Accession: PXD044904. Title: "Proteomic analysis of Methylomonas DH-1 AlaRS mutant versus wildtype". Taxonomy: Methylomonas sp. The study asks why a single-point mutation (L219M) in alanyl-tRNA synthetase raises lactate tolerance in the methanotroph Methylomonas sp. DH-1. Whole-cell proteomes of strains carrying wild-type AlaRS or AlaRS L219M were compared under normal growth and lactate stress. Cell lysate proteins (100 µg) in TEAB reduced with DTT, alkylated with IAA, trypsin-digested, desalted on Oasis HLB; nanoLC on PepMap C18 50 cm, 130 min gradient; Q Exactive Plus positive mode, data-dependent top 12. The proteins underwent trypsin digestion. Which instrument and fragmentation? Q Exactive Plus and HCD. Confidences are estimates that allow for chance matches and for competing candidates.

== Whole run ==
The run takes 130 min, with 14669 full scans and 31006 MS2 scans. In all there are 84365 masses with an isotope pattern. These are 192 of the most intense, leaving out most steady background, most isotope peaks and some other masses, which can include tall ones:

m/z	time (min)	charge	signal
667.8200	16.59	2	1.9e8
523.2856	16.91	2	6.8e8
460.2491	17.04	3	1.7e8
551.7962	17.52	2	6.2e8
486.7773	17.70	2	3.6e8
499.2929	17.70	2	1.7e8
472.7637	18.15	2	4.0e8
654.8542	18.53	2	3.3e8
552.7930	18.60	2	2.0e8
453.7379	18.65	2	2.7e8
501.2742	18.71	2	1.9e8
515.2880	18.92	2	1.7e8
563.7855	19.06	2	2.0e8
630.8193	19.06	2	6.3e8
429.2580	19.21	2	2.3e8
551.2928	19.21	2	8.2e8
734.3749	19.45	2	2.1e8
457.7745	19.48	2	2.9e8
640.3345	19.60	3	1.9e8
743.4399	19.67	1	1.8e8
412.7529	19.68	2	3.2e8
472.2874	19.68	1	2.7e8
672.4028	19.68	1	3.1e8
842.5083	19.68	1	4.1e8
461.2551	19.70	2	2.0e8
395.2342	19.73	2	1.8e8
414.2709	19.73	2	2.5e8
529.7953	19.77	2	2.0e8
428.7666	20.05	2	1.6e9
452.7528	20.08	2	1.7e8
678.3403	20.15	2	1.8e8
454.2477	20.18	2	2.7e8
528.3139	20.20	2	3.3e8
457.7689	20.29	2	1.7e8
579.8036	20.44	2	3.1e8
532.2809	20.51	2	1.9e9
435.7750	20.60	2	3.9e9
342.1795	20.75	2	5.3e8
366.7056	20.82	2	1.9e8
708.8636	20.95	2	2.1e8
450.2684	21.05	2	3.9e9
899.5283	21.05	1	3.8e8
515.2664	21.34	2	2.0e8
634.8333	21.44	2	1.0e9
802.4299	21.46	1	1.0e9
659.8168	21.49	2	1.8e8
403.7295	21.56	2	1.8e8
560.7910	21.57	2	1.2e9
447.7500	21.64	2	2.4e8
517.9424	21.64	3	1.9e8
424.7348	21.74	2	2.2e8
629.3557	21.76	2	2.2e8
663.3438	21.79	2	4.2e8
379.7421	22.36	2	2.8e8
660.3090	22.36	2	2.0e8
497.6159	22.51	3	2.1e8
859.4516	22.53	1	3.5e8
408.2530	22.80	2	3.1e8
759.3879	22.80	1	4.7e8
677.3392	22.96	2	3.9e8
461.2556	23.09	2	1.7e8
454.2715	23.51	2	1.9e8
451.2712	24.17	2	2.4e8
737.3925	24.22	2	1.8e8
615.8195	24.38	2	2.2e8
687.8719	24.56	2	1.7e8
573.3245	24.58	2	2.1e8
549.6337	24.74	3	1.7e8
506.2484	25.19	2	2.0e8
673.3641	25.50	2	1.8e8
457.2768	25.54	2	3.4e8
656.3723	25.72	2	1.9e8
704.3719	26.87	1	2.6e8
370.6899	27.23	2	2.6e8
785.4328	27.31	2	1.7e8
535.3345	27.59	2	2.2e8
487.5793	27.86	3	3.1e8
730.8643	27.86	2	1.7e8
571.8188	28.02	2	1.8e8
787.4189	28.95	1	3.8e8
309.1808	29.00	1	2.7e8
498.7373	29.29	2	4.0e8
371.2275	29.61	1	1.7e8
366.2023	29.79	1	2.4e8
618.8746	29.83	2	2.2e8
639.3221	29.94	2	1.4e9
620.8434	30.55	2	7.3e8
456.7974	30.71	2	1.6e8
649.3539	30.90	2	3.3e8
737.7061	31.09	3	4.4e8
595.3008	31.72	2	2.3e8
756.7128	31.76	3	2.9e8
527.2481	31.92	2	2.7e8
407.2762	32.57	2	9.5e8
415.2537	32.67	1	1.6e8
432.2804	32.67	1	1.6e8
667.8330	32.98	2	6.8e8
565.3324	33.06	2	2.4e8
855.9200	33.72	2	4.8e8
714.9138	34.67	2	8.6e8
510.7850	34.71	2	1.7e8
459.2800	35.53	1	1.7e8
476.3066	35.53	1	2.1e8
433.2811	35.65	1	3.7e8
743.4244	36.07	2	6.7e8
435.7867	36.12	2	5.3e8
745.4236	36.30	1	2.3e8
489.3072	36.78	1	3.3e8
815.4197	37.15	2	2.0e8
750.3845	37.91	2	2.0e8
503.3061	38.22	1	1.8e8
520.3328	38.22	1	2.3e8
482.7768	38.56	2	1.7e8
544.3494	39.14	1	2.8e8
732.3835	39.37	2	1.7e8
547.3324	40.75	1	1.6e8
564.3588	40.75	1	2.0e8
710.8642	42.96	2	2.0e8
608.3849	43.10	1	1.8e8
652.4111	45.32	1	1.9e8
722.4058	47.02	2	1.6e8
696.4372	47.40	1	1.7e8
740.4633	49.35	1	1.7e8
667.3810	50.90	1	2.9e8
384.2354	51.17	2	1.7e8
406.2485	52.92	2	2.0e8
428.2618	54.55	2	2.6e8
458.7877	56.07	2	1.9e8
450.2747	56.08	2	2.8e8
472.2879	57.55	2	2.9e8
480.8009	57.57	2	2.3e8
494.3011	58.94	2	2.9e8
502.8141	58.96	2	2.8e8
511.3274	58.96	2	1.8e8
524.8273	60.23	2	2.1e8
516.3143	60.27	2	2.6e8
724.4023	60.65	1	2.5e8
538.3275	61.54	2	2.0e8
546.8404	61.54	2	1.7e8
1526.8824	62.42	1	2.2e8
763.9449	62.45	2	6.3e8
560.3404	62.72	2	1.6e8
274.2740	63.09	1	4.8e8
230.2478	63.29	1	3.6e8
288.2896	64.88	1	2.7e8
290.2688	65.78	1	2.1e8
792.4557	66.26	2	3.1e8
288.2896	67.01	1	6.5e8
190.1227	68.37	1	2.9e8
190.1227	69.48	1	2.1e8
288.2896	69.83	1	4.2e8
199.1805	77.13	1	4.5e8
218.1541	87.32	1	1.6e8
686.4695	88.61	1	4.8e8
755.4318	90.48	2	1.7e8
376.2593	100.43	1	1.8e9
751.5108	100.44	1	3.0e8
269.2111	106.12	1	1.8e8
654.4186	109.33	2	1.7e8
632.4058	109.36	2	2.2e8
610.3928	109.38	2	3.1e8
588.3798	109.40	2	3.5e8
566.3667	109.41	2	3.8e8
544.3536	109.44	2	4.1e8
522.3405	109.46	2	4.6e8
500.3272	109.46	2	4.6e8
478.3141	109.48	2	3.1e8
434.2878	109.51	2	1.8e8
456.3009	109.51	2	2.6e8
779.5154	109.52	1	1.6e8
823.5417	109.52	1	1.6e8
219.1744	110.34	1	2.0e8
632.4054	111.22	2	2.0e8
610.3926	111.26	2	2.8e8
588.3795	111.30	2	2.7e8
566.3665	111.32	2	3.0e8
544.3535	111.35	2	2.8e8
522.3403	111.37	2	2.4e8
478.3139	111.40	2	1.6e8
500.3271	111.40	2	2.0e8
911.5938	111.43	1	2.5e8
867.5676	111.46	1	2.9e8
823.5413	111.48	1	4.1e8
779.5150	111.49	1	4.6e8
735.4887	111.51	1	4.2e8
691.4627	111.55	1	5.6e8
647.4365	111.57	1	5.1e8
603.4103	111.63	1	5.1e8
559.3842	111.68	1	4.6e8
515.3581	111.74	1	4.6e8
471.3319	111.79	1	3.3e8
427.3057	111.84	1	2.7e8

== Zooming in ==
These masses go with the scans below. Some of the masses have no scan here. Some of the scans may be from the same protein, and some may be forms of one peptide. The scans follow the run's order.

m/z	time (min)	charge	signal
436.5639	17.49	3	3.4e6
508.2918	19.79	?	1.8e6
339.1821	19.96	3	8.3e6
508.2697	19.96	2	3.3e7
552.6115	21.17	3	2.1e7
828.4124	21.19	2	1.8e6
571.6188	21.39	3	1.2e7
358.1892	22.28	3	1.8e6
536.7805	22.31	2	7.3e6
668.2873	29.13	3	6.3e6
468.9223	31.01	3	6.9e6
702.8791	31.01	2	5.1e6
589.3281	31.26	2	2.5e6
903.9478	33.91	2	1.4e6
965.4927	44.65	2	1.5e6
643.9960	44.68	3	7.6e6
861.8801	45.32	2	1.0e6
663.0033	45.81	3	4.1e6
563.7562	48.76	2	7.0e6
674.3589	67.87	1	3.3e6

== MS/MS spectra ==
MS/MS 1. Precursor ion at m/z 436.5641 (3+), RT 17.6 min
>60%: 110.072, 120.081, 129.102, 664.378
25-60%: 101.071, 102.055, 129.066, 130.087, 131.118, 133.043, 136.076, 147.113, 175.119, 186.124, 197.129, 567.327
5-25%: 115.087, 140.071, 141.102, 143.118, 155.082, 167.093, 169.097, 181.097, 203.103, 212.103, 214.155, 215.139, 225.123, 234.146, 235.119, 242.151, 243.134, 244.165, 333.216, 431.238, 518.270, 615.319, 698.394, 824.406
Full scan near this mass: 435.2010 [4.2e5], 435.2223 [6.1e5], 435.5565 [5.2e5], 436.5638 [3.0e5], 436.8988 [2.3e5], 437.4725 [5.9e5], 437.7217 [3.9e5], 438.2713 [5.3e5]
Annotation: y_1 at 147.113 | y_2 at 234.146 | y_3 at 333.216 | y_5 at 567.327 | y_6 at 664.378 | y_7 at 824.406 | b_2 at 242.151 | y_1-H2O at 129.102 | y_1-NH3 at 130.087 | b_2-NH3 at 225.123 | a_2 at 214.155 | internal PPHV at 431.238 | internal PPHVS at 518.270 | Imm-Q at 101.071 | Imm-E at 102.055 | Imm-H at 110.072 | Imm-C(cam) at 133.043
Possible identities:
1. IQIEC[Carbamidomethyl]PPHVSK	99%

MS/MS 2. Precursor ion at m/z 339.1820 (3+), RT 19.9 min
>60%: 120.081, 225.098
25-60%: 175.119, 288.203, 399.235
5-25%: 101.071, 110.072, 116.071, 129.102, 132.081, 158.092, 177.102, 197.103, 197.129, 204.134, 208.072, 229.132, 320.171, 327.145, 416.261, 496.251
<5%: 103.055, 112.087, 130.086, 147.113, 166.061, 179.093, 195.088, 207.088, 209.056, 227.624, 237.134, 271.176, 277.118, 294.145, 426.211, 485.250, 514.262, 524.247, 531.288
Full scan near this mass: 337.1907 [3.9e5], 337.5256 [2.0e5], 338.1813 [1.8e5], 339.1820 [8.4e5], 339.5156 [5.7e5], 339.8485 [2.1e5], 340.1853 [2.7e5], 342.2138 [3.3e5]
Annotation: y_1 at 175.119 | y_2 at 288.203 | y_3 at 416.261 | y_4 at 531.288 | b_2 at 225.098 | b_4 at 485.250 | y_1-NH3 at 158.092 | y_2-NH3 at 271.176 | y_3-NH3 at 399.235 | y_4-NH3 at 514.262 | b_2-H2O at 207.088 | b_3-H2O at 320.171 | a_2 at 197.103 | Imm-Q at 101.071 | Imm-H at 110.072 | Imm-R-NH3 at 112.087 | Imm-F at 120.081
Possible identities:
1. SHIFDQLR	99%

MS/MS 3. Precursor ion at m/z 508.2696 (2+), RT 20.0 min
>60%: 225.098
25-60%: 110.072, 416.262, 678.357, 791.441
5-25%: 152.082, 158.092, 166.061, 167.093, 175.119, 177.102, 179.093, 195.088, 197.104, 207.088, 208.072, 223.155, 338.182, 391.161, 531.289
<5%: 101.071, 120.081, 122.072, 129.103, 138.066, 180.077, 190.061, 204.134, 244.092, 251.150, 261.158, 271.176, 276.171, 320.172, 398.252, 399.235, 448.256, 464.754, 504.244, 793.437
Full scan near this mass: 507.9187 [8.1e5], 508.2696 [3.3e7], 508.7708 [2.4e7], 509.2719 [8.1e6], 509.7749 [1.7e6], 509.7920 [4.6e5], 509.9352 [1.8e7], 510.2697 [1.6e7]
Same neutral mass as scan 2, at another charge and at about the same time. Recurring here: scan 2's b_2, y_1, y_3 and y_4.
Annotation: y_1 at 175.119 | y_3 at 416.262 | y_4 at 531.289 | y_5 at 678.357 | y_6 at 791.441 | y_7^2+ at 464.754 | b_2 at 225.098 | b_3 at 338.182 | y_1-NH3 at 158.092 | y_2-NH3 at 271.176 | y_3-H2O at 398.252 | y_3-NH3 at 399.235 | b_2-H2O at 207.088 | b_3-H2O at 320.172 | a_2 at 197.104 | internal HI-CO at 223.155 | internal DQ at 244.092 | internal HI at 251.150 | internal IF at 261.158 | internal FDQ at 391.161 | internal IFDQ at 504.244 | Imm-Q at 101.071 | Imm-H at 110.072 | Imm-F at 120.081
Possible identities:
1. SHIFDQLR	99%

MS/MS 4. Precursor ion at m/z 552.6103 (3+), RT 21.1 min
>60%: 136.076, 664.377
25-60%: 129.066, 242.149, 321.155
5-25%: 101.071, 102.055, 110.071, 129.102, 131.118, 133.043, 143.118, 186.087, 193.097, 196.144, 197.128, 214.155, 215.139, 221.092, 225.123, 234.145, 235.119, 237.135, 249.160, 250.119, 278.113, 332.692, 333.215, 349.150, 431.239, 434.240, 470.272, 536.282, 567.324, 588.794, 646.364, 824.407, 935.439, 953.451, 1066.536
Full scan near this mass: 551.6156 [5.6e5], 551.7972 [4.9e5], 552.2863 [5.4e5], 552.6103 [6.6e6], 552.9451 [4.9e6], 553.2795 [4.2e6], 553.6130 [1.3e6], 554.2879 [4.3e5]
Relative to scan 1, this peptide measures about 348.14 Da heavier. The peaks in common include scan 1's y_2, y_3, y_5, y_6 and y_7.
Annotation: y_2 at 234.145 | y_3 at 333.215 | y_4 at 470.272 | y_5 at 567.324 | y_6 at 664.377 | y_6^2+ at 332.692 | y_7 at 824.407 | y_8 at 953.451 | y_9 at 1066.536 | b_2 at 129.066 | b_3 at 186.087 | b_4 at 349.150 | y_1-H2O at 129.102 | y_6-H2O at 646.364 | y_8-H2O at 935.439 | y_10-H2O^2+ at 588.794 | a_2 at 101.071 | a_4 at 321.155 | internal GY-CO at 193.097 | internal IQ-CO at 214.155 | internal GY at 221.092 | internal PH at 235.119 | internal HV at 237.135 | internal IQ at 242.149 | internal GGY at 278.113 | internal PPHV at 431.239 | Imm-E at 102.055 | Imm-H at 110.071 | Imm-C(cam) at 133.043 | Imm-Y at 136.076
Possible identities:
1. AGGYIQIEC[Carbamidomethyl]PPHVSK	99%

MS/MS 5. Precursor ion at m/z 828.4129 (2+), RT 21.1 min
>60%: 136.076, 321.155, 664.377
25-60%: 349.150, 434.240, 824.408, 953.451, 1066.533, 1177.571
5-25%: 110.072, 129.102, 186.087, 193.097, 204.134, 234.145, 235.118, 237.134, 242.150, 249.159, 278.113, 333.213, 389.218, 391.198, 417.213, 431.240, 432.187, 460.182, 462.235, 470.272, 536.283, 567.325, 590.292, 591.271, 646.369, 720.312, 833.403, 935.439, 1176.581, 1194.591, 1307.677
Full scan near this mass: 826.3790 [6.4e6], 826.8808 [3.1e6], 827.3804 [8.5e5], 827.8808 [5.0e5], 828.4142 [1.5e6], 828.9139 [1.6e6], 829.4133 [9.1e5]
Same neutral mass as scan 4, in a different charge state and at about the same time. The peaks in common include scan 4's y_2, y_3, y_4, y_5, y_6, y_7, y_8 and y_9.
Annotation: y_2 at 234.145 | y_3 at 333.213 | y_4 at 470.272 | y_5 at 567.325 | y_6 at 664.377 | y_7 at 824.408 | y_8 at 953.451 | y_9 at 1066.533 | y_10 at 1194.591 | y_11 at 1307.677 | b_3 at 186.087 | b_4 at 349.150 | b_5 at 462.235 | b_6 at 590.292 | y_1-H2O at 129.102 | y_6-H2O at 646.369 | y_8-H2O at 935.439 | y_10-H2O at 1176.581 | y_10-NH3 at 1177.571 | a_4 at 321.155 | a_5 at 434.240 | internal PH at 235.118 | internal HV at 237.134 | internal IQ at 242.150 | internal GGY at 278.113 | internal GGYI at 391.198 | internal PPHV at 431.240 | Imm-H at 110.072 | Imm-Y at 136.076
Possible identities:
1. AGGYIQIEC[Carbamidomethyl]PPHVSK	99%

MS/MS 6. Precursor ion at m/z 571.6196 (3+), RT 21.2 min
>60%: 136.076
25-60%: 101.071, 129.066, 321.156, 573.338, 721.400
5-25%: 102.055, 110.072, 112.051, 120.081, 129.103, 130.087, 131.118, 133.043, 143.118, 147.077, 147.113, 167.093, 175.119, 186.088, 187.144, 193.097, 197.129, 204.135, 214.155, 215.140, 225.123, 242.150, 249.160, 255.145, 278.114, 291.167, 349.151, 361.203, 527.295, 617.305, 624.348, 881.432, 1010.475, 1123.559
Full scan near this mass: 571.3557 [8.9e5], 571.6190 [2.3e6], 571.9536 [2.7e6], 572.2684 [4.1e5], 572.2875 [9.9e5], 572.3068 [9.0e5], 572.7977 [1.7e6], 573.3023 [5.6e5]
Annotation: y_1 at 147.113 | y_4 at 527.295 | y_5 at 624.348 | y_6 at 721.400 | y_6^2+ at 361.203 | y_7 at 881.432 | y_8 at 1010.475 | y_9 at 1123.559 | b_2 at 129.066 | b_3 at 186.088 | b_4 at 349.151 | y_1-H2O at 129.103 | y_1-NH3 at 130.087 | y_4-H2O^2+ at 255.145 | y_10-H2O^2+ at 617.305 | a_2 at 101.071 | a_4 at 321.156 | internal IQ-CO at 214.155 | internal IQ at 242.150 | internal GGY at 278.114 | Imm-E at 102.055 | Imm-H at 110.072 | Imm-C(cam) at 133.043 | Imm-Y at 136.076
Possible identities:
1. AGGYIQIEC[Carbamidomethyl]PPH[Carbamidomethyl]VSK	45%

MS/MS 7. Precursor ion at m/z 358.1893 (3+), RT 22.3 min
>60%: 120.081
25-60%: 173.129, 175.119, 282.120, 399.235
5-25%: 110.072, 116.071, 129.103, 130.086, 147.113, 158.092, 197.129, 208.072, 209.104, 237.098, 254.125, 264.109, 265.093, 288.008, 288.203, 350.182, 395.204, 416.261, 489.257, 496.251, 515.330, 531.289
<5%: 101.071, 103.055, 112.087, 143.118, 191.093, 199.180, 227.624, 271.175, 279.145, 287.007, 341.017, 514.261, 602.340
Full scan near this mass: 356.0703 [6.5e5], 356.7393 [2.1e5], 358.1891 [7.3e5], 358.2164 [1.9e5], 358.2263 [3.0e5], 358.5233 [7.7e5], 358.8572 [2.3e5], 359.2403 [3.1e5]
Compared with scan 3, this peptide measures about 57.02 Da heavier. Shared peaks include that scan's y_1, y_3 and y_4. Shifted by that mass: that scan's b_2 to 282.120, b_3 to 395.204.
Annotation: y_1 at 175.119 | y_2 at 288.203 | y_3 at 416.261 | y_4 at 531.289 | b_2 at 282.120 | b_3 at 395.204 | y_1-NH3 at 158.092 | y_2-NH3 at 271.175 | y_3-NH3 at 399.235 | y_4-NH3 at 514.261 | b_2-H2O at 264.109 | a_2 at 254.125 | Imm-Q at 101.071 | Imm-H at 110.072 | Imm-R-NH3 at 112.087 | Imm-F at 120.081
Possible identities:
1. [Carbamidomethyl]-SHIFDQLR	55%
2. SH[Carbamidomethyl]IFDQLR	15%
These differ only in where the modification sits.

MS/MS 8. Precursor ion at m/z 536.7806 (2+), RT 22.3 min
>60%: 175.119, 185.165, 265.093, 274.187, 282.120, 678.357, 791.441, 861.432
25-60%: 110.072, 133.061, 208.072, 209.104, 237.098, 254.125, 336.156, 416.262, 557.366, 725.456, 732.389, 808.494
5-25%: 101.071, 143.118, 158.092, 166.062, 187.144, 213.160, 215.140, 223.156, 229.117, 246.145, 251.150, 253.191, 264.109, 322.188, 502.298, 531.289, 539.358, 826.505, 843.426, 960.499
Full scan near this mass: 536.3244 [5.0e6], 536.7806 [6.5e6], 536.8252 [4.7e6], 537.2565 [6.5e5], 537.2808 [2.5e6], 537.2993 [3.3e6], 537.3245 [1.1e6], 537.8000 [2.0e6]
Annotation: y_1 at 175.119 | y_3 at 416.262 | y_4 at 531.289 | y_5 at 678.357 | y_6 at 791.441 | b_2 at 282.120 | y_1-NH3 at 158.092 | b_2-H2O at 264.109 | a_2 at 254.125 | Imm-Q at 101.071 | Imm-H at 110.072
Possible identities:
1. [Carbamidomethyl]-SHIFDQLR	45%
2. SH[Carbamidomethyl]IFDQLR	25%
These differ only in where the modification sits.

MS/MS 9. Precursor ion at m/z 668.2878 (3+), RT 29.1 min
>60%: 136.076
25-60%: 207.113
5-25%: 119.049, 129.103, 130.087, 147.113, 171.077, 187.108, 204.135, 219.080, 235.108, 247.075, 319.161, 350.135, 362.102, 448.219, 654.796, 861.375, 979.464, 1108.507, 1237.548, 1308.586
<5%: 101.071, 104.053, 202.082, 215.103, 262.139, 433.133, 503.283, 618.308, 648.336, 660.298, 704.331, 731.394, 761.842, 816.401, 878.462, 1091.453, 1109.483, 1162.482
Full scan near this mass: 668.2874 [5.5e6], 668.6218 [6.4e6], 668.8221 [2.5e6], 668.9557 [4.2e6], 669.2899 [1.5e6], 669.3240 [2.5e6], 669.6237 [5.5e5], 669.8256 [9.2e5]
Annotation: y_1 at 147.113 | y_2 at 262.139 | y_3 at 448.219 | y_5 at 660.298 | y_6 at 816.401 | y_7 at 979.464 | y_8 at 1108.507 | y_9 at 1237.548 | y_10 at 1308.586 | y_10^2+ at 654.796 | y_11^2+ at 704.331 | y_12^2+ at 761.842 | b_2 at 235.108 | b_3 at 350.135 | y_1-H2O at 129.103 | y_1-NH3 at 130.087 | a_2 at 207.113 | internal DV-CO at 187.108 | internal DV at 215.103 | internal DM-CO at 219.080 | internal DM at 247.075 | internal DMD at 362.102 | Imm-M at 104.053 | Imm-Y at 136.076
Possible identities:
1. YADMDVAEEYRPDWDK	99%
Apparently also in the isolation window: SNQEFLDAIDGK (2+), giving b_2 at 202.082 | y_2 at 204.135 | y_3 at 319.161 | y_5 at 503.283 | y_6 at 618.308 | y_7 at 731.394 | y_8 at 878.462

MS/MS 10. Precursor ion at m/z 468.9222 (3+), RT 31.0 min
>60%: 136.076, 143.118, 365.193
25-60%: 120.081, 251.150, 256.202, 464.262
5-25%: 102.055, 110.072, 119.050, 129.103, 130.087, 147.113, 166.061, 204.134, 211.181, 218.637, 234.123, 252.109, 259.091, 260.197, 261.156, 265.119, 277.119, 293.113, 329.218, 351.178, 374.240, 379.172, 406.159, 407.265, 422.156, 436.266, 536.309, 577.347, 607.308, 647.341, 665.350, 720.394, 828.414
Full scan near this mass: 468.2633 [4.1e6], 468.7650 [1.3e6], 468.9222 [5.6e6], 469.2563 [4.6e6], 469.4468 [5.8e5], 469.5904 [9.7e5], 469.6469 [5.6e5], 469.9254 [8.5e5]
Annotation: y_1 at 147.113 | y_2 at 260.197 | y_3 at 407.265 | y_3^2+ at 204.134 | y_4 at 536.309 | y_5 at 665.350 | y_6 at 828.414 | b_2 at 251.150 | b_3 at 365.193 | b_4 at 464.262 | b_5 at 577.347 | y_1-H2O at 129.103 | y_1-NH3 at 130.087 | y_5-H2O at 647.341 | a_4 at 436.266 | internal HN at 252.109 | internal EE at 259.091 | internal YE-CO at 265.119 | internal EF at 277.119 | internal YE at 293.113 | internal HNV at 351.178 | internal EEF at 406.159 | internal YEE at 422.156 | Imm-E at 102.055 | Imm-H at 110.072 | Imm-F at 120.081 | Imm-Y at 136.076
Possible identities:
1. IHNVLYEEFLK	99%

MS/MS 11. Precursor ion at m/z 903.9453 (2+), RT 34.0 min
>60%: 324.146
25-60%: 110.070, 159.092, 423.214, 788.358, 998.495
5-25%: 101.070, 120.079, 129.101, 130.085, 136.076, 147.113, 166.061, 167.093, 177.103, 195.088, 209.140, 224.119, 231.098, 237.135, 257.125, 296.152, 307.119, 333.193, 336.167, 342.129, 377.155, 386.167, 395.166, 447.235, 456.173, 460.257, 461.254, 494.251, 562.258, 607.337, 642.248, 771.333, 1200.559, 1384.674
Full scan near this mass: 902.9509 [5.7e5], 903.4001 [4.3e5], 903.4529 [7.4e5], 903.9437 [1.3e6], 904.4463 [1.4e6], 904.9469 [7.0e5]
Annotation: y_1 at 147.113 | y_2 at 333.193 | y_3 at 447.235 | y_4 at 562.258 | y_6 at 788.358 | y_8 at 998.495 | y_10 at 1200.559 | y_12 at 1384.674 | b_2 at 324.146 | b_3 at 423.214 | b_4 at 494.251 | b_5 at 607.337 | y_1-H2O at 129.101 | y_1-NH3 at 130.085 | y_6-NH3 at 771.333 | a_2 at 296.152 | internal HV-CO at 209.140 | internal HV at 237.135 | internal PED at 342.129 | internal PEDN at 456.173 | internal PEDNW at 642.248 | Imm-H at 110.070 | Imm-W at 159.092
Possible identities:
1. WHVALSDPLPEDNWK	99%

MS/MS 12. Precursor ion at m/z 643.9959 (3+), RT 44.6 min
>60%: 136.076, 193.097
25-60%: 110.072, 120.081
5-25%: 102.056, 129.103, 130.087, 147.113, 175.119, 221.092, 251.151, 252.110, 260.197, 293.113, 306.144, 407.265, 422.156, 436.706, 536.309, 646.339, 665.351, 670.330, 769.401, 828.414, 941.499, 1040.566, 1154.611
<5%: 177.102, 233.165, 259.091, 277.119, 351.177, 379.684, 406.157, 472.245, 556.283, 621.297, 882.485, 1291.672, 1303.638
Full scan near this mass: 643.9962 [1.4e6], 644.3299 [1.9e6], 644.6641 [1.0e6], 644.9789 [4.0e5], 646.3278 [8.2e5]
Against scan 10, the neutral mass is about 525.22 Da heavier. Recurring here: that scan's y_1, y_2, y_3, y_4, y_5 and y_6.
Annotation: y_1 at 147.113 | y_2 at 260.197 | y_3 at 407.265 | y_4 at 536.309 | y_5 at 665.351 | y_6 at 828.414 | y_7 at 941.499 | y_8 at 1040.566 | y_9 at 1154.611 | y_10 at 1291.672 | y_10^2+ at 646.339 | b_2 at 221.092 | y_1-H2O at 129.103 | y_1-NH3 at 130.087 | b_6-H2O at 621.297 | b_7-H2O^2+ at 379.684 | b_8-H2O^2+ at 436.706 | a_2 at 193.097 | internal IH at 251.151 | internal HN at 252.110 | internal EE at 259.091 | internal EF at 277.119 | internal YE at 293.113 | internal TGF at 306.144 | internal HNV at 351.177 | internal YEE at 422.156 | Imm-E at 102.056 | Imm-H at 110.072 | Imm-F at 120.081 | Imm-Y at 136.076
Possible identities:
1. GYTGFIHNVLYEEFLK	99%

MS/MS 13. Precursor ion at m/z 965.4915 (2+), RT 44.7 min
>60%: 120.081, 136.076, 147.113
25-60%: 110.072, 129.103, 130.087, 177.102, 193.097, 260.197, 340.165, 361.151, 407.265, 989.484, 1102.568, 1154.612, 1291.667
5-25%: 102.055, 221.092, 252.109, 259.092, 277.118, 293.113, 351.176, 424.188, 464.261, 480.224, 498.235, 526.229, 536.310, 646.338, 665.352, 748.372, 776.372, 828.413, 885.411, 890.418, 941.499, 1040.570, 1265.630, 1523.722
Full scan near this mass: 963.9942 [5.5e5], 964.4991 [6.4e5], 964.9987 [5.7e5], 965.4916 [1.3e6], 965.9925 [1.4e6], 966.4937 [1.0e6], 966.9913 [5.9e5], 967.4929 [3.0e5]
The same neutral mass as scan 12, in a different charge state and at about the same time. Recurring here: that scan's y_4, y_5, y_6, y_7, y_8, y_9, y_10 and y_10^2+.
Annotation: y_1 at 147.113 | y_2 at 260.197 | y_3 at 407.265 | y_4 at 536.310 | y_5 at 665.352 | y_6 at 828.413 | y_7 at 941.499 | y_8 at 1040.570 | y_9 at 1154.612 | y_10 at 1291.667 | y_10^2+ at 646.338 | b_2 at 221.092 | b_5 at 526.229 | b_7 at 776.372 | b_8 at 890.418 | b_9 at 989.484 | b_10 at 1102.568 | b_11 at 1265.630 | b_13 at 1523.722 | y_1-H2O at 129.103 | y_1-NH3 at 130.087 | b_4-H2O at 361.151 | a_2 at 193.097 | a_5 at 498.235 | internal HN at 252.109 | internal EE at 259.092 | internal EF at 277.118 | internal YE at 293.113 | internal HNV at 351.176 | internal IHNV at 464.261 | Imm-E at 102.055 | Imm-H at 110.072 | Imm-F at 120.081 | Imm-Y at 136.076
Possible identities:
1. GYTGFIHNVLYEEFLK	99%

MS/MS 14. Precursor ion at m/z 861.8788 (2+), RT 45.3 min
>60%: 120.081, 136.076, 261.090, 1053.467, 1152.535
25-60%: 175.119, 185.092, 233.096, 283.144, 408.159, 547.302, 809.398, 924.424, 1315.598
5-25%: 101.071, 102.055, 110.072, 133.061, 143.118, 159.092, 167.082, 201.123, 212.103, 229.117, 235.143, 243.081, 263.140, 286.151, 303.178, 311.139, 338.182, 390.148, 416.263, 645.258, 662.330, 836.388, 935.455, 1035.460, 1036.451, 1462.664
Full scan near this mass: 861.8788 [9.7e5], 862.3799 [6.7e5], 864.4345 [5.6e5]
Annotation: y_1 at 175.119 | y_2 at 303.178 | y_3 at 416.263 | y_4 at 547.302 | y_5 at 662.330 | y_6 at 809.398 | y_7 at 924.424 | y_8 at 1053.467 | y_9 at 1152.535 | y_10 at 1315.598 | y_11 at 1462.664 | b_2 at 261.090 | b_3 at 408.159 | y_2-NH3 at 286.151 | y_8-H2O at 1035.460 | b_2-H2O at 243.081 | b_3-H2O at 390.148 | a_1 at 102.055 | a_2 at 233.096 | internal VE-CO at 201.123 | internal VE at 229.117 | internal YV-CO at 235.143 | internal YV at 263.140 | internal FY-CO at 283.144 | internal FY at 311.139 | Imm-Q at 101.071 | Imm-F at 120.081 | Imm-Y at 136.076
Possible identities:
1. EMFYVEDFDMLQR	99%

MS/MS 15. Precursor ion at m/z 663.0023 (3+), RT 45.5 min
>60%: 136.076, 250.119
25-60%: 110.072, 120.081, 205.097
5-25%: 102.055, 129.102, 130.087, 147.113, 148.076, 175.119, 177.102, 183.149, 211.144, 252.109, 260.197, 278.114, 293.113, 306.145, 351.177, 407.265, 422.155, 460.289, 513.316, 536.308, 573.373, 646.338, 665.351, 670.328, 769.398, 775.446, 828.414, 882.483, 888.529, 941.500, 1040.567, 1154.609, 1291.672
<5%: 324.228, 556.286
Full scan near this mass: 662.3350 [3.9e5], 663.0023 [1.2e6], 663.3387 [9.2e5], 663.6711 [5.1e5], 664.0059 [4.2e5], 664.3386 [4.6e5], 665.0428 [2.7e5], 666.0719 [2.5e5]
Compared with scan 13, the neutral mass is about 57.02 Da heavier. Recurring here: scan 13's y_4, y_5, y_6, y_7, y_8, y_9, y_10 and y_10^2+. Moved by the same mass: that scan's b_2 to 278.114.
Annotation: y_1 at 147.113 | y_2 at 260.197 | y_3 at 407.265 | y_4 at 536.308 | y_5 at 665.351 | y_6 at 828.414 | y_7 at 941.500 | y_8 at 1040.567 | y_9 at 1154.609 | y_10 at 1291.672 | y_10^2+ at 646.338 | b_2 at 278.114 | y_1-H2O at 129.102 | y_1-NH3 at 130.087 | a_2 at 250.119 | internal GF-CO at 177.102 | internal GF at 205.097 | internal HN at 252.109 | internal YE at 293.113 | internal TGF at 306.145 | internal HNV at 351.177 | internal YEE at 422.155 | Imm-E at 102.055 | Imm-H at 110.072 | Imm-F at 120.081 | Imm-Y at 136.076
Possible identities:
1. [Carbamidomethyl]-GYTGFIHNVLYEEFLK	75%

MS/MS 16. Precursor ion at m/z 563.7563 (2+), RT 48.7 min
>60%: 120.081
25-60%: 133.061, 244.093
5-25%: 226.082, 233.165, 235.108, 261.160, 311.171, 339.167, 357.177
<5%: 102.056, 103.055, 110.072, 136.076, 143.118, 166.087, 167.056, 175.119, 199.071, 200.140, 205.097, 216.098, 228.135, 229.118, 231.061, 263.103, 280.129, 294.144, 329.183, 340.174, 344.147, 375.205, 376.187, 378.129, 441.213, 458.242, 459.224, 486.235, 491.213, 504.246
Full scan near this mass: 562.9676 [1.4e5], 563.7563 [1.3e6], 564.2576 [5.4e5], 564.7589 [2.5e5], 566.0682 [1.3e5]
Annotation: y_2 at 133.061 | y_3 at 280.129 | b_2 at 244.093 | b_3 at 357.177 | b_4 at 504.246 | b_2-H2O at 226.082 | b_3-H2O at 339.167 | b_4-H2O at 486.235 | a_1 at 102.056 | a_2 at 216.098 | a_3 at 329.183 | internal NI-CO at 200.140 | internal FG at 205.097 | internal NI at 228.135 | internal LD at 229.118 | internal DD at 231.061 | internal IF-CO at 233.165 | internal DF-CO at 235.108 | internal IF at 261.160 | internal DF at 263.103 | internal LDD at 344.147 | internal NIF at 375.205 | internal FLD at 376.187 | internal DDF at 378.129 | internal FLDD at 491.213 | Imm-F at 120.081
Possible identities:
1. ENIFLDDFGG	80%

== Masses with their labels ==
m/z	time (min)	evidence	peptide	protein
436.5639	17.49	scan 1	IQIEC[Carbamidomethyl]PPHVSK	nqrF
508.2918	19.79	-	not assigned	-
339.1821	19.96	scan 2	SHIFDQLR	nqrF
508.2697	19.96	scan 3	SHIFDQLR	nqrF
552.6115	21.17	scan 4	AGGYIQIEC[Carbamidomethyl]PPHVSK	nqrF
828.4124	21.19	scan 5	AGGYIQIEC[Carbamidomethyl]PPHVSK	nqrF
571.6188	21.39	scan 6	AGGYIQIEC[Carbamidomethyl]PPH[Carbamidomethyl]VSK (only a guess)	nqrF, if the peptide is right
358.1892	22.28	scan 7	[Carbamidomethyl]-SHIFDQLR (uncertain)	nqrF, if the peptide is right
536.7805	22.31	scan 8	[Carbamidomethyl]-SHIFDQLR (only a guess)	nqrF, if the peptide is right
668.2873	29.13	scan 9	YADMDVAEEYRPDWDK	nqrF
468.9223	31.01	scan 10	IHNVLYEEFLK	nqrF
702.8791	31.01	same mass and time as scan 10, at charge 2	IHNVLYEEFLK	nqrF
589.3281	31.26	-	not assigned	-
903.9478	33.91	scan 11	WHVALSDPLPEDNWK	nqrF
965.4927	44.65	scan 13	GYTGFIHNVLYEEFLK	nqrF
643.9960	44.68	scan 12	GYTGFIHNVLYEEFLK	nqrF
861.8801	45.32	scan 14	EMFYVEDFDMLQR	nqrF
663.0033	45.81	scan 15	[Carbamidomethyl]-GYTGFIHNVLYEEFLK (uncertain)	nqrF, if the peptide is right
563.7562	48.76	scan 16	ENIFLDDFGG (uncertain)	nqrF, if the peptide is right
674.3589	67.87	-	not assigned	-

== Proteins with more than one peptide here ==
- Scans 1, 2, 3, 4, 5, 9, 10, 11, 12, 13 and 14: 8 peptides of Na(+)-translocating NADH-quinone reductase subunit F (nqrF, A0AA91DFC9, Methylomonas koyamae). These scans cover residues 162-192, 288-295, 314-326 and 333-363 of its 406 residues. Scans 6, 7, 8, 15 and 16 may belong here too.